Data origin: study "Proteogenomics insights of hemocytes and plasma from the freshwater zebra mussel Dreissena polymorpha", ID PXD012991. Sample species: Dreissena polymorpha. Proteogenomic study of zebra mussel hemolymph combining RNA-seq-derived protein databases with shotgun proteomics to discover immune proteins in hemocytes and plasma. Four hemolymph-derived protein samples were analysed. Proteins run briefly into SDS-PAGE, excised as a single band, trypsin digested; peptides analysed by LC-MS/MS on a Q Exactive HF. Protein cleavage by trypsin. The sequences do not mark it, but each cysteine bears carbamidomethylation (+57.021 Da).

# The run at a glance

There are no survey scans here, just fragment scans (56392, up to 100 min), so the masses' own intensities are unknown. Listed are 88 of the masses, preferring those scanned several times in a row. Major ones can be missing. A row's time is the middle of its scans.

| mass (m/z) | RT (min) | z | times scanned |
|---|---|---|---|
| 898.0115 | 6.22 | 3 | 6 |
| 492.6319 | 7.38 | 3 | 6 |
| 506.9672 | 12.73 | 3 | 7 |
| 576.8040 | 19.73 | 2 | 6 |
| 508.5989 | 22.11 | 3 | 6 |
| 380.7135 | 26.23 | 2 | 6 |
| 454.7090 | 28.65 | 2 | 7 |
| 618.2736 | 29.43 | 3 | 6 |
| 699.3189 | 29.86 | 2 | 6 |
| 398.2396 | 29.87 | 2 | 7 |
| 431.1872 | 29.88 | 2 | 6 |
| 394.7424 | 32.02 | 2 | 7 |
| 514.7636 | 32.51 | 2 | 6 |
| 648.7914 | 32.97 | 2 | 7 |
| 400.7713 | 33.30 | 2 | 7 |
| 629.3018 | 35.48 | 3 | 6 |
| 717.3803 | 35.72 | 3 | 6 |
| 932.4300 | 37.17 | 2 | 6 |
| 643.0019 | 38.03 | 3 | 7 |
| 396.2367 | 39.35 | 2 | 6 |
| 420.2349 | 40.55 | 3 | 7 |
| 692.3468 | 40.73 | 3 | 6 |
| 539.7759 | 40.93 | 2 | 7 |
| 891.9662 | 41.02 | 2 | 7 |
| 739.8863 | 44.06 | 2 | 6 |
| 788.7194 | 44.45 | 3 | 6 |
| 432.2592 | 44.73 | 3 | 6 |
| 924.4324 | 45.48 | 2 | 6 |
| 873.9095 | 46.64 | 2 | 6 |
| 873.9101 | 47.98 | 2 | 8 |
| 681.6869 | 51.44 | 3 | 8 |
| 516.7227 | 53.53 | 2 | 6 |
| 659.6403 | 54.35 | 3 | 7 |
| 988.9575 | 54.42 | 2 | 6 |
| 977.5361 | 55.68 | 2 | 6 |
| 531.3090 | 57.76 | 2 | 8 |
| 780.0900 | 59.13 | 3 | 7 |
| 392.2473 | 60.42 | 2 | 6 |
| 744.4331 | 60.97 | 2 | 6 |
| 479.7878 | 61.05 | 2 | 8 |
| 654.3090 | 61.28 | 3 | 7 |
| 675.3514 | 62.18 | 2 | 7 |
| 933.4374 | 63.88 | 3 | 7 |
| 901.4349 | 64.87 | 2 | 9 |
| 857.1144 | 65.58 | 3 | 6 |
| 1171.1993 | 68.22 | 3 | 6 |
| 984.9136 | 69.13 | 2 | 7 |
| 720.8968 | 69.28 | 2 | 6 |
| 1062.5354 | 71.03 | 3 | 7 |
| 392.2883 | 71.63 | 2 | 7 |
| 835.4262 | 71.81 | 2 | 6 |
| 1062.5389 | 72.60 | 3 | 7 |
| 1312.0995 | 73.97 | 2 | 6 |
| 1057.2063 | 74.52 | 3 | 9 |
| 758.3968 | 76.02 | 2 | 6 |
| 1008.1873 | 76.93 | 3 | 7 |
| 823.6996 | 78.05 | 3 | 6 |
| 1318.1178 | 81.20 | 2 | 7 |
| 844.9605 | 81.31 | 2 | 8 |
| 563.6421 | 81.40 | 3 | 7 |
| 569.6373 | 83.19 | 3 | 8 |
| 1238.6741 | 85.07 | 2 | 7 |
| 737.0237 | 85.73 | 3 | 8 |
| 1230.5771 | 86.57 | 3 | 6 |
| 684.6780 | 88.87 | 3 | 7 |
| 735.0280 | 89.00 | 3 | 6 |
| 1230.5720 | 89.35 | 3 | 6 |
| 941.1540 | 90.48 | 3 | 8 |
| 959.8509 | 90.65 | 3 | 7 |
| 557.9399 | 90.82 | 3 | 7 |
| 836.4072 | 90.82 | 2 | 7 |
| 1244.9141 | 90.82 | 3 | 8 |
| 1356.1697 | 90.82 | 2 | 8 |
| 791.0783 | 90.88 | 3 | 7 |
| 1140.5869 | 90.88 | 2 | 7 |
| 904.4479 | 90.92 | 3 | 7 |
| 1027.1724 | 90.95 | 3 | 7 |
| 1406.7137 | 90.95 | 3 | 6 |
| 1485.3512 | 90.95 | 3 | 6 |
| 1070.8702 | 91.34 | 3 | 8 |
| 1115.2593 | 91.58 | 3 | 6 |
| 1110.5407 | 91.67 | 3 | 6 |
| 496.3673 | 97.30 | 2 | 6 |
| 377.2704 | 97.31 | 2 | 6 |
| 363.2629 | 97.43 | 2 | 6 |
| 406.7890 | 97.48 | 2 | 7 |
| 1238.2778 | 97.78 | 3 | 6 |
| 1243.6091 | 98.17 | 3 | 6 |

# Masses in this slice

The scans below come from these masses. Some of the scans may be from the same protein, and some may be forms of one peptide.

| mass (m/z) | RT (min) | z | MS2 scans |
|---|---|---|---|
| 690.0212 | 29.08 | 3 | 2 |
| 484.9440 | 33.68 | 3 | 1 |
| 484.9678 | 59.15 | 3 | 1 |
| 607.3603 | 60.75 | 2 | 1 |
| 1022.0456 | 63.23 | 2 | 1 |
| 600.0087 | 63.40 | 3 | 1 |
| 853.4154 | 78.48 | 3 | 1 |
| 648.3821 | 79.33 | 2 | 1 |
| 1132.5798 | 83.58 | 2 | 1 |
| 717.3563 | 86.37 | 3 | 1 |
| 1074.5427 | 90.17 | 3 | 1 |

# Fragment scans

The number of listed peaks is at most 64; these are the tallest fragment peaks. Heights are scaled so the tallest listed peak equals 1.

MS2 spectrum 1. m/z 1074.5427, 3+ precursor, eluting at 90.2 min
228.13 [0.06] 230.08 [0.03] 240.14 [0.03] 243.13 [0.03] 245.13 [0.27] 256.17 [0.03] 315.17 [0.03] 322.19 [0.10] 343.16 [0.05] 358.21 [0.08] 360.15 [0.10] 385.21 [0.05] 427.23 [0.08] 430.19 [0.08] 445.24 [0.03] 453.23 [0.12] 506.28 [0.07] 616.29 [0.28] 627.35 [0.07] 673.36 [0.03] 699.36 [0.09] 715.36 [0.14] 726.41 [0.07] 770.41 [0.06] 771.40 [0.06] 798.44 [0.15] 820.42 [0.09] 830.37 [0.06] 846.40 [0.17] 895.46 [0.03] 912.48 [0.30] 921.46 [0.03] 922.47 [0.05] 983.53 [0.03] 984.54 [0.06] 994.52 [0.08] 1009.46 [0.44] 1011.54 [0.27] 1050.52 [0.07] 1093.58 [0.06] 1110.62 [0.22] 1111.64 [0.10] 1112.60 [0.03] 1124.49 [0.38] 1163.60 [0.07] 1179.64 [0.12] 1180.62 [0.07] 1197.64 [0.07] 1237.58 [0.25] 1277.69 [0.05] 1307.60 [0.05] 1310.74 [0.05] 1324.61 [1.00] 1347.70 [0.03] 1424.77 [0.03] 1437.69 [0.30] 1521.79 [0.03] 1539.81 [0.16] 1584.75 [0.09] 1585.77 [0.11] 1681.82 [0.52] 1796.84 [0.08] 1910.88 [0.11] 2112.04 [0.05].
Candidates: none found
Several fragments fit a peptide of similar m/z: AALEKGEVNVVSINDPFISLDYMVYMFR (3+), giving b3 256.17, y2 322.19, b4 385.21, y3 453.23, y4 616.29, b7 699.36, y5 715.36, y6 846.40, b9 912.48, y7 1009.46, b10 1011.54, b11 1110.62, y8 1124.49, b12 1197.64, y9 1237.58, b13 1310.74, y10 1324.61, b14 1424.77, y11 1437.69, b15 1539.81, y12 1584.75, y13 1681.82, y14 1796.84, y15 1910.88

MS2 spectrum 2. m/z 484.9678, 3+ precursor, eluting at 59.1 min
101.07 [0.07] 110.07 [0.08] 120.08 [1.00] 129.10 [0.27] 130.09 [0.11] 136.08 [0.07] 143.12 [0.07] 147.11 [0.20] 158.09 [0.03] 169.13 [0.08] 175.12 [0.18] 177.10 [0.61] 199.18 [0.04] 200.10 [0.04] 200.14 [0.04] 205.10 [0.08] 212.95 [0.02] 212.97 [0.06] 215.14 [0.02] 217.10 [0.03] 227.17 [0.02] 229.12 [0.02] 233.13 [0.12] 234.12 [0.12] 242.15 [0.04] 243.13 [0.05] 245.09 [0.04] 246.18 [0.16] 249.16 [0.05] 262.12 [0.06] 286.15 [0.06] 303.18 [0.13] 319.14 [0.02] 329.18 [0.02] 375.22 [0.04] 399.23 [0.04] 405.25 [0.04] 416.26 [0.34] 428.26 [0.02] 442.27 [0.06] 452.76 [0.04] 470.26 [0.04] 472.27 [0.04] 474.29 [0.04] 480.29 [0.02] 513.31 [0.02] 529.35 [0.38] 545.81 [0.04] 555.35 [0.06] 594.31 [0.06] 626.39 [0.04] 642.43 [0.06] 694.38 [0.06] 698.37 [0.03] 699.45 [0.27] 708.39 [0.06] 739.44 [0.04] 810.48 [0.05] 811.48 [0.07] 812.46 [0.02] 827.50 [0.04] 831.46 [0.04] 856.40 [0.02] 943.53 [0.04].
Candidates:
1. AKELLAQGLLLQR, 99%
Protein: Eukaryotic translation initiation factor 3 subunit C (DPMN_006469, A0A9D4MRZ6)
Peak identities:
mz,ion
101.07,imm Q
158.09,y1-NH3
175.12,y1
200.14,b2
286.15,y2-NH3
303.18,y2
329.18,b3
416.26,y3
442.27,b4
529.35,y4
555.35,b5
626.39,b6
642.43,y5
699.45,y6
810.48,y7-NH3

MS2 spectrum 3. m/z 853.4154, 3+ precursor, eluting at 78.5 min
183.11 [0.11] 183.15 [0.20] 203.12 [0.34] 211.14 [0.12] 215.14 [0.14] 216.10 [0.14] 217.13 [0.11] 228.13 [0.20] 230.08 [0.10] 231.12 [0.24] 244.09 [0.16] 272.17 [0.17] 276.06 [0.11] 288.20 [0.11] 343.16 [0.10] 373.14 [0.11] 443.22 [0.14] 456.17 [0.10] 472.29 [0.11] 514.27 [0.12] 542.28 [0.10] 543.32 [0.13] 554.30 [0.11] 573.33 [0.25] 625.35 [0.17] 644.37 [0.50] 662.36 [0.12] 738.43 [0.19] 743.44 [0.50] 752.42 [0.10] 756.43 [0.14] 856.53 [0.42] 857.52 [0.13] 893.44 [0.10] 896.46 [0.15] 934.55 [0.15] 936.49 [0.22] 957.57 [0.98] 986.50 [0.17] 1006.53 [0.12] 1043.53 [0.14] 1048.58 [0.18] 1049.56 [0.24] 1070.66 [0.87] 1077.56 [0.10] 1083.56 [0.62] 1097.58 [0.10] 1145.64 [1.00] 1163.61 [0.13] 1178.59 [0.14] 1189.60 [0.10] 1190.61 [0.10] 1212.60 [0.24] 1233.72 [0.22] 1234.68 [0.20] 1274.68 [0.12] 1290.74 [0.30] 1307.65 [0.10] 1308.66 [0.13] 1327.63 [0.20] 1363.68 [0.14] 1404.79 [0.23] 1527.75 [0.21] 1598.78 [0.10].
Candidates:
1. MVINEELMASLDEPTETVIMHR, 90%
Protein: Eukaryotic translation initiation factor 3 subunit C (DPMN_006469, A0A9D4MRZ6)
Peak identities:
mz,ion
203.12,a2
231.12,b2
443.22,y3
542.28,y9++
1083.56,y9
1212.60,y10
1327.63,y11
1527.75,y13
1598.78,y14

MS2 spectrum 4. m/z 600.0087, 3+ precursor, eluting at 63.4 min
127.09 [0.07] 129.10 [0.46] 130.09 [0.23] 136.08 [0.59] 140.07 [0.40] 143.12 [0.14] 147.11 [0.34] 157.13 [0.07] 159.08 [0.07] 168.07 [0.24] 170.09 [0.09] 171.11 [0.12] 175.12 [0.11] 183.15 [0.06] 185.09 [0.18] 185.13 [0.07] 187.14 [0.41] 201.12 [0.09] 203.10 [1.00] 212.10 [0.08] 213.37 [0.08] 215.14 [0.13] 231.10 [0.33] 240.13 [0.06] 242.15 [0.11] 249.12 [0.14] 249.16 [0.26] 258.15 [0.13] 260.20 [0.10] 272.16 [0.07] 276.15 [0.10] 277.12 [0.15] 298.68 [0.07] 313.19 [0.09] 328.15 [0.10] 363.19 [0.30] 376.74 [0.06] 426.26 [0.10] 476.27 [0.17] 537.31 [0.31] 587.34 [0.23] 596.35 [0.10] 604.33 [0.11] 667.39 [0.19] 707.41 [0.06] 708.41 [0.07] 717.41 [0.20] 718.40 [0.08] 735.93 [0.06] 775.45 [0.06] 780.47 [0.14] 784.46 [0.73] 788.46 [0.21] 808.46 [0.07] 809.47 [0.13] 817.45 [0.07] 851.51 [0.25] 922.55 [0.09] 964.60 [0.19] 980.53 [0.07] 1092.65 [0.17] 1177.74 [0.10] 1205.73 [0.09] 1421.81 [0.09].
Candidates:
1. TEPTRLQALALQLSEK, 99%
Protein: Eukaryotic translation initiation factor 3 subunit C (DPMN_006469, A0A9D4MRZ6)
Peak identities:
mz,ion
129.10,y1-H2O
130.09,y1-NH3
147.11,y1
203.10,a2
231.10,b2
258.15,y2-H2O
276.15,y2
313.19,internal-LQA
328.15,b3
363.19,y3
476.27,y4
596.35,internal-PTRLQ
604.33,y5
717.41,y6
735.93,y13++
775.45,y14-H2O++
784.46,y14++
788.46,y7
817.45,b15-H2O++

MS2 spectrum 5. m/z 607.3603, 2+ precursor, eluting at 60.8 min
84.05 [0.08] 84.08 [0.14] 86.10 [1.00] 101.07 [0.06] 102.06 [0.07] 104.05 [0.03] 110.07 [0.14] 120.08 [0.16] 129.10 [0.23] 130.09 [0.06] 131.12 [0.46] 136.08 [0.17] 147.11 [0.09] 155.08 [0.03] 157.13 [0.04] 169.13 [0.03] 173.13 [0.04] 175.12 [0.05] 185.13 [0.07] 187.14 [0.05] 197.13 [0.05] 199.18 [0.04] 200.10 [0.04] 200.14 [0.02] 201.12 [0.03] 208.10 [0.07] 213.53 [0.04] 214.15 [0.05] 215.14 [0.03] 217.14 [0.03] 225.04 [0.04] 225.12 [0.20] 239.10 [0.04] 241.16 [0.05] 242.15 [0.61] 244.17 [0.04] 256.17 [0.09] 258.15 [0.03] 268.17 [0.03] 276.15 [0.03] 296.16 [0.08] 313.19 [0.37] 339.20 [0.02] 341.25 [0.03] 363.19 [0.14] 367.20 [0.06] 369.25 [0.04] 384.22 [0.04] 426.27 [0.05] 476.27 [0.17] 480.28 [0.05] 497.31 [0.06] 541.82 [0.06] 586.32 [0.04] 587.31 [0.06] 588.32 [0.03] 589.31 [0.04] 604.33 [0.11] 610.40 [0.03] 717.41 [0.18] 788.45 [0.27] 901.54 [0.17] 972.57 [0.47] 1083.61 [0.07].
Compared with scan 4, this peptide measures about 584.30 Da lighter. The peaks in common include that scan's y1, y2, y3, y4, y5, y6 and y7.
Candidates:
1. LQALALQLSEK, 99%
Protein: Eukaryotic translation initiation factor 3 subunit C (DPMN_006469, A0A9D4MRZ6)
Peak identities:
mz,ion
84.05,imm E-H2O
84.08,imm K-NH3
86.10,imm L/I
101.07,imm Q
102.06,imm E
129.10,y1-H2O
130.09,y1-NH3
147.11,y1
157.13,internal-AL-CO
173.13,internal-LS-CO
185.13,internal-AL
200.10,internal-QA
201.12,internal-LS
214.15,a2
225.12,b2-NH3
242.15,b2
256.17,internal-ALA
258.15,y2-H2O
276.15,y2
296.16,b3-NH3
313.19,b3
363.19,y3
369.25,internal-ALAL
384.22,internal-QALA
426.27,b4
476.27,y4
480.28,b5-NH3
497.31,b5
541.82,y10-H2O++
586.32,y5-H2O
587.31,y5-NH3
604.33,y5
610.40,b6
717.41,y6
788.45,y7
901.54,y8
972.57,y9
1083.61,y10-NH3

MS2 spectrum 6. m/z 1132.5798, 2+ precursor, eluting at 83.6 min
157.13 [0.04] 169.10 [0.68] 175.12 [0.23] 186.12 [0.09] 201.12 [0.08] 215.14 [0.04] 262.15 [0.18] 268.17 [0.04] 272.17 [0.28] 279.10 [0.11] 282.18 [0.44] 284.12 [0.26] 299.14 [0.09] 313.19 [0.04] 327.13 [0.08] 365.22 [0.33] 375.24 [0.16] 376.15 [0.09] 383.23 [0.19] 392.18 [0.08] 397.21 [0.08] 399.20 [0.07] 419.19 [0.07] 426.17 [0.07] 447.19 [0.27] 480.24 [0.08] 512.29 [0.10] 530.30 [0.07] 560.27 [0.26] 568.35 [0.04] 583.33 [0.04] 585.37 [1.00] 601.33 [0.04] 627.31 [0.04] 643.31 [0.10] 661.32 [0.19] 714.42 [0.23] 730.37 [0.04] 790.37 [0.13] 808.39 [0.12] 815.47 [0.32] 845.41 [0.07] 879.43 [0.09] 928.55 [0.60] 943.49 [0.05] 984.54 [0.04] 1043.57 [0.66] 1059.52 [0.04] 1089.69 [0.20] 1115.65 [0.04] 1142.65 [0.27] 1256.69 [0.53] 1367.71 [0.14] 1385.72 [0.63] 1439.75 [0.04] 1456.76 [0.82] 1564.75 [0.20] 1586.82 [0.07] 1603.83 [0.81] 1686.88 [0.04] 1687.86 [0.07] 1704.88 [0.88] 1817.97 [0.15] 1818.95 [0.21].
Candidates:
1. YDPALTFAENVDLTEPILSR, 99%
Protein: DNA replication licensing factor MCM2 (DPMN_122191, A0A9D4JQ64)
Peak identities:
mz,ion
169.10,internal-PA
175.12,y1
201.12,internal-LS
215.14,internal-LT
262.15,y2
279.10,b2
282.18,internal-PAL
284.12,internal-DPA
375.24,y3
376.15,b3
383.23,internal-PALT
397.21,internal-DPAL
419.19,a4
447.19,b4
530.30,internal-PALTF
560.27,b5
568.35,y5-NH3
585.37,y5
601.33,internal-PALTFA
643.31,b6-H2O
661.32,b6
714.42,y6
790.37,b7-H2O
808.39,b7
815.47,y7
879.43,b8
928.55,y8
984.54,y18-H2O++
1043.57,y9
1142.65,y10
1256.69,y11
1367.71,y12-H2O
1385.72,y12
1439.75,y13-NH3
1456.76,y13
1586.82,y14-NH3
1603.83,y14
1686.88,y15-H2O
1687.86,y15-NH3
1704.88,y15
1817.97,y16

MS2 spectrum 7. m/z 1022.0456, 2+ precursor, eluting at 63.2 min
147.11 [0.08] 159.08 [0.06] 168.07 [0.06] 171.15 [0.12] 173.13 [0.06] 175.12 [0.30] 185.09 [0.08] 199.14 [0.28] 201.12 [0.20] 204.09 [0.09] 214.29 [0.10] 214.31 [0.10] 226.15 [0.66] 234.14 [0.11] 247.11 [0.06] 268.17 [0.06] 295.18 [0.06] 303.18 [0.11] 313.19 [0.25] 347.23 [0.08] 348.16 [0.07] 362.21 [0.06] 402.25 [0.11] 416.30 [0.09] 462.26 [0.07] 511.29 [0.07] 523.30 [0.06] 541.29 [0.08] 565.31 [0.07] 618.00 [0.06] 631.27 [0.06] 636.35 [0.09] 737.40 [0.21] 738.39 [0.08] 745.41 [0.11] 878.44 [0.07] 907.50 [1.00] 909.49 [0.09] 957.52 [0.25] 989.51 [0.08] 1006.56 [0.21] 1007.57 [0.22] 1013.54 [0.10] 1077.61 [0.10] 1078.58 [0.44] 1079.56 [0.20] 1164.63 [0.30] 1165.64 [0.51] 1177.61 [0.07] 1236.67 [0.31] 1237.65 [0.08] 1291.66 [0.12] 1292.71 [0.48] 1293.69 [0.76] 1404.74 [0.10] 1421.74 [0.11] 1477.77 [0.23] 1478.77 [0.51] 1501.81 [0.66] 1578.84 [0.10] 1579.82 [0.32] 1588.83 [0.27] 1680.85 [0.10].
Candidates:
1. VVYTTGQ(+0.98)GASAVGLTAYVQR at M+1, 55%
2. VVYTTGQGASAVGLTAYVQR at M+2, 35%
Protein: DNA replication licensing factor MCM2 (DPMN_122191, A0A9D4JQ64)
Peak identities, assuming the first:
mz,ion
171.15,a2
175.12,y1
199.14,b2
303.18,y2
362.21,b3
402.25,y3
565.31,y4
636.35,y5
737.40,y6
907.50,y8
1006.56,y9
1007.57,y9 iso1
1077.61,y10
1164.63,y11
1165.64,y11 iso1
1292.71,y13
1421.74,y14
1477.77,b16
1478.77,y15
1579.82,y16
1680.85,y17

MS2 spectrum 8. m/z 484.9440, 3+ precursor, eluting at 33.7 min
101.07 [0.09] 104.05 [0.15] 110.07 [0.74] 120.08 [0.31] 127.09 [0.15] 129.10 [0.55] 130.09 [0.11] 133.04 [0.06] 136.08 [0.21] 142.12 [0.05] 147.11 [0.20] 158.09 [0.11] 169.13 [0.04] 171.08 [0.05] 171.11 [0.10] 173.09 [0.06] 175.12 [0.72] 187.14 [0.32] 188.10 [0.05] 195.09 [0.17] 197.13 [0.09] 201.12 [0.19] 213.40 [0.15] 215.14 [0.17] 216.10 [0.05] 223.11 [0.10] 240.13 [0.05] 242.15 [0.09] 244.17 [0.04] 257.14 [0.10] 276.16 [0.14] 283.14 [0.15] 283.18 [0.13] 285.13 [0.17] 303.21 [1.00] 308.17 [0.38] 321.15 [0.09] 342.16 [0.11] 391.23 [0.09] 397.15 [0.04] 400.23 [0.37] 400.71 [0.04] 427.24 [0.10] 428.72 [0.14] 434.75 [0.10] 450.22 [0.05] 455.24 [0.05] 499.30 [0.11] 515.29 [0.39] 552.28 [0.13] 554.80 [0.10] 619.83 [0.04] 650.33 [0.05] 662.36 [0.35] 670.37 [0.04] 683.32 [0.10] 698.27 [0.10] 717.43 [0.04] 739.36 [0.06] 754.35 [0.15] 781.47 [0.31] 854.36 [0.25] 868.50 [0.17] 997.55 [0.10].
Candidates:
1. ITLQESPGKVPAGR, 99%
Protein: DNA replication licensing factor MCM2 (DPMN_122191, A0A9D4JQ64)
Peak identities:
mz,ion
101.07,imm Q
158.09,y1-NH3
175.12,y1
187.14,a2
197.13,b2-H2O
215.14,b2
283.18,internal-PGK
391.23,y8++
400.23,y4
434.75,y9++
499.30,y5
554.80,y11-NH3++
619.83,y12++
670.37,y13++
781.47,y8
868.50,y9
997.55,y10

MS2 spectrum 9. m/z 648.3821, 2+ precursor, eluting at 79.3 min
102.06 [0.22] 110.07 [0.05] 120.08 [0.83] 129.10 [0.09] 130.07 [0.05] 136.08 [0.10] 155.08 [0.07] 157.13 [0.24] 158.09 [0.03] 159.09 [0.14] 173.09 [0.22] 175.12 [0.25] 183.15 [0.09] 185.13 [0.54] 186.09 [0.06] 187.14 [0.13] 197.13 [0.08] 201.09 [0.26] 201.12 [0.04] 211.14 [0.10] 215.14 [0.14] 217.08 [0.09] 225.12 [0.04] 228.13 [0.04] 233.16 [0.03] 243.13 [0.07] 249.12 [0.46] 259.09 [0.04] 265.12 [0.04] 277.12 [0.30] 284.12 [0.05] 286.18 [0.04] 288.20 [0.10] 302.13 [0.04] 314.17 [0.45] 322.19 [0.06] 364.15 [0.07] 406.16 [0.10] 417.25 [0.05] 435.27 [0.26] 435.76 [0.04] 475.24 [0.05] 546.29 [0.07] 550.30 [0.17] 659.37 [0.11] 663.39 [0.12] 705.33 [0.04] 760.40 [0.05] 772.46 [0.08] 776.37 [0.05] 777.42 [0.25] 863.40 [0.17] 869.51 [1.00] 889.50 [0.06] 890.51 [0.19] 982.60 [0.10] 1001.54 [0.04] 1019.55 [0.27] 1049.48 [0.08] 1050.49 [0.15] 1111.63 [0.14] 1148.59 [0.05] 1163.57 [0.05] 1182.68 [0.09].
Candidates:
1. IAELPLIEELR, 99%
Protein: DNA replication licensing factor MCM2 (DPMN_122191, A0A9D4JQ64)
Peak identities:
mz,ion
102.06,imm E
157.13,a2
158.09,y1-NH3
175.12,y1
185.13,b2
286.18,a3
288.20,y2
314.17,b3
417.25,y3
546.29,y4
659.37,y5
772.46,y6
869.51,y7
982.60,y8
1111.63,y9
1182.68,y10

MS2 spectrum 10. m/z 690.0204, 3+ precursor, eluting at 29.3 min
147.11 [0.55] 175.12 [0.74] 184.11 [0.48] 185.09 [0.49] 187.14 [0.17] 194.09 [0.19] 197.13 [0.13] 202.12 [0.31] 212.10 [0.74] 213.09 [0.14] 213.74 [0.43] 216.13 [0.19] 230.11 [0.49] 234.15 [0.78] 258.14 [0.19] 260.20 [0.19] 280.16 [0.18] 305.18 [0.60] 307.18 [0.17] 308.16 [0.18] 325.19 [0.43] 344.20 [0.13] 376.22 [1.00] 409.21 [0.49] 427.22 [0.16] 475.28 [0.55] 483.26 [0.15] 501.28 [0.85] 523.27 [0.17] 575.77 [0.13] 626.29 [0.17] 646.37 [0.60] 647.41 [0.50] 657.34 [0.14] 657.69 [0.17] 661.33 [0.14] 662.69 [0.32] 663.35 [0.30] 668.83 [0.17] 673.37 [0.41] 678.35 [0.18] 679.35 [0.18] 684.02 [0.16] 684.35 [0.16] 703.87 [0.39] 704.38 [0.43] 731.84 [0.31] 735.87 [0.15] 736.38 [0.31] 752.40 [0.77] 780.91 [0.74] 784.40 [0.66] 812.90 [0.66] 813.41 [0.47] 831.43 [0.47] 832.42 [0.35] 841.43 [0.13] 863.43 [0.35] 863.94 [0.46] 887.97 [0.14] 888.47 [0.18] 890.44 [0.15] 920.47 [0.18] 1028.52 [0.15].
Candidates:
1. QTLTGPPESM(+15.99)REHIVAASK, 99%
Protein: Eukaryotic translation initiation factor 3 subunit C (DPMN_006469, A0A9D4MRZ6)
Peak identities:
mz,ion
147.11,y1
202.12,a2
212.10,b2-H2O
213.09,b2-NH3
216.13,y2-H2O
230.11,b2
234.15,y2
305.18,y3
325.19,b3-H2O
376.22,y4
427.22,b4-NH3
475.28,y5
483.26,b5-H2O
678.35,b7-NH3
684.02,prec-H2O+++
684.35,prec-NH3+++
703.87,y13-CH4SO++
704.38,y13-CH4SO++ iso1
731.84,b13-H2O++
735.87,y13++
752.40,y14-CH4SO++
780.91,y15-CH4SO++
784.40,y14++
812.90,y15++
831.43,y16-CH4SO++
863.43,y16++
863.94,y16++ iso1

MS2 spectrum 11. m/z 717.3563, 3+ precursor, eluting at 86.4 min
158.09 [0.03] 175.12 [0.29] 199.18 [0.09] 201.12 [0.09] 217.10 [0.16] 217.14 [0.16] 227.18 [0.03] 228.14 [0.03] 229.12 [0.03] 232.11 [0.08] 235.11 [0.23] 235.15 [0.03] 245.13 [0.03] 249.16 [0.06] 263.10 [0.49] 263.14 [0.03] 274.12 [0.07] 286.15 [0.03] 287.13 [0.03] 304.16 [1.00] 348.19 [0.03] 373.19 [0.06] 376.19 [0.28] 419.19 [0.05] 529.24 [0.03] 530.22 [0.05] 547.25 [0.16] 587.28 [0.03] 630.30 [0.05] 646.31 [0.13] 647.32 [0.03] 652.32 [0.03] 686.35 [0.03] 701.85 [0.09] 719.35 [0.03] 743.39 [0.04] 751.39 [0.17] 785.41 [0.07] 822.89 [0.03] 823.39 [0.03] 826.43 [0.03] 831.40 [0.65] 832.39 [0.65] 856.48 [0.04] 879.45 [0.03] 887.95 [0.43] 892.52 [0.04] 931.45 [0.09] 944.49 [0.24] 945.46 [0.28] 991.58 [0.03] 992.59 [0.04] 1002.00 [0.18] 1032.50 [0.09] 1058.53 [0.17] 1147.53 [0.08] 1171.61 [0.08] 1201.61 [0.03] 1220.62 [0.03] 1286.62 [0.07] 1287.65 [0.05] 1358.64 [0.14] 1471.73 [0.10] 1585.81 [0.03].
Candidates:
1. FDILCVVRDTVDAVQDER, 99%
Protein: DNA replication licensing factor MCM2 (DPMN_122191, A0A9D4JQ64)
Peak identities:
mz,ion
158.09,y1-NH3
175.12,y1
199.18,internal-IL-CO
201.12,internal-TV
227.18,internal-IL
228.14,internal-VQ
229.12,internal-DI
235.11,a2
263.10,b2
274.12,y4++
286.15,y2-H2O
287.13,y2-NH3
304.16,y2
348.19,a3
376.19,b3
419.19,y3
529.24,y4-H2O
530.22,y4-NH3
547.25,y4
646.31,y5
652.32,y11++
701.85,y12++
751.39,y13++
822.89,y14-NH3++
823.39,y14-NH3++ iso1
831.40,y14++
832.39,y7
887.95,y15++
931.45,y8
944.49,y16++
1002.00,y17++
1032.50,y9
1147.53,y10
1201.61,b10-H2O
1286.62,y11-NH3
1585.81,b14-H2O

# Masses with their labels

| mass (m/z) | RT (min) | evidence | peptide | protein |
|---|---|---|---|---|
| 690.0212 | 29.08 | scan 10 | QTLTGPPESM(+15.99)REHIVAASK | Eukaryotic translation initiation factor 3 subunit C (A0A9D4MRZ6) |
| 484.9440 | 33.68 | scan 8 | ITLQESPGKVPAGR | DNA replication licensing factor MCM2 (A0A9D4JQ64) |
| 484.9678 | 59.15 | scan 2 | AKELLAQGLLLQR | Eukaryotic translation initiation factor 3 subunit C (A0A9D4MRZ6) |
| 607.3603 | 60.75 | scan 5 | LQALALQLSEK | Eukaryotic translation initiation factor 3 subunit C (A0A9D4MRZ6) |
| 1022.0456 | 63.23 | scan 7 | VVYTTGQ(+0.98)GASAVGLTAYVQR at M+1 (uncertain) | DNA replication licensing factor MCM2 (A0A9D4JQ64) |
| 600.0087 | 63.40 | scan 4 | TEPTRLQALALQLSEK | Eukaryotic translation initiation factor 3 subunit C (A0A9D4MRZ6) |
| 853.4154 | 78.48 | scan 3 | MVINEELMASLDEPTETVIMHR | Eukaryotic translation initiation factor 3 subunit C (A0A9D4MRZ6) |
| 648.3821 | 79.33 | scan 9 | IAELPLIEELR | DNA replication licensing factor MCM2 (A0A9D4JQ64) |
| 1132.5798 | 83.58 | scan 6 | YDPALTFAENVDLTEPILSR | DNA replication licensing factor MCM2 (A0A9D4JQ64) |
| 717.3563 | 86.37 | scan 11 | FDILCVVRDTVDAVQDER | DNA replication licensing factor MCM2 (A0A9D4JQ64) |
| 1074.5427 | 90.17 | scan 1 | unknown | - |

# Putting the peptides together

- Scans 2, 3, 4, 5 and 10: 5 peptides of Eukaryotic translation initiation factor 3 subunit C (DPMN_006469, A0A9D4MRZ6). These scans cover residues 645-657, 727-745 and 828-865 of its 924 residues.
- Scans 6, 7, 8, 9 and 11: 5 peptides of DNA replication licensing factor MCM2 (DPMN_122191, A0A9D4JQ64). These scans cover residues 119-129, 210-223, 377-396 and 471-508 of its 542 residues.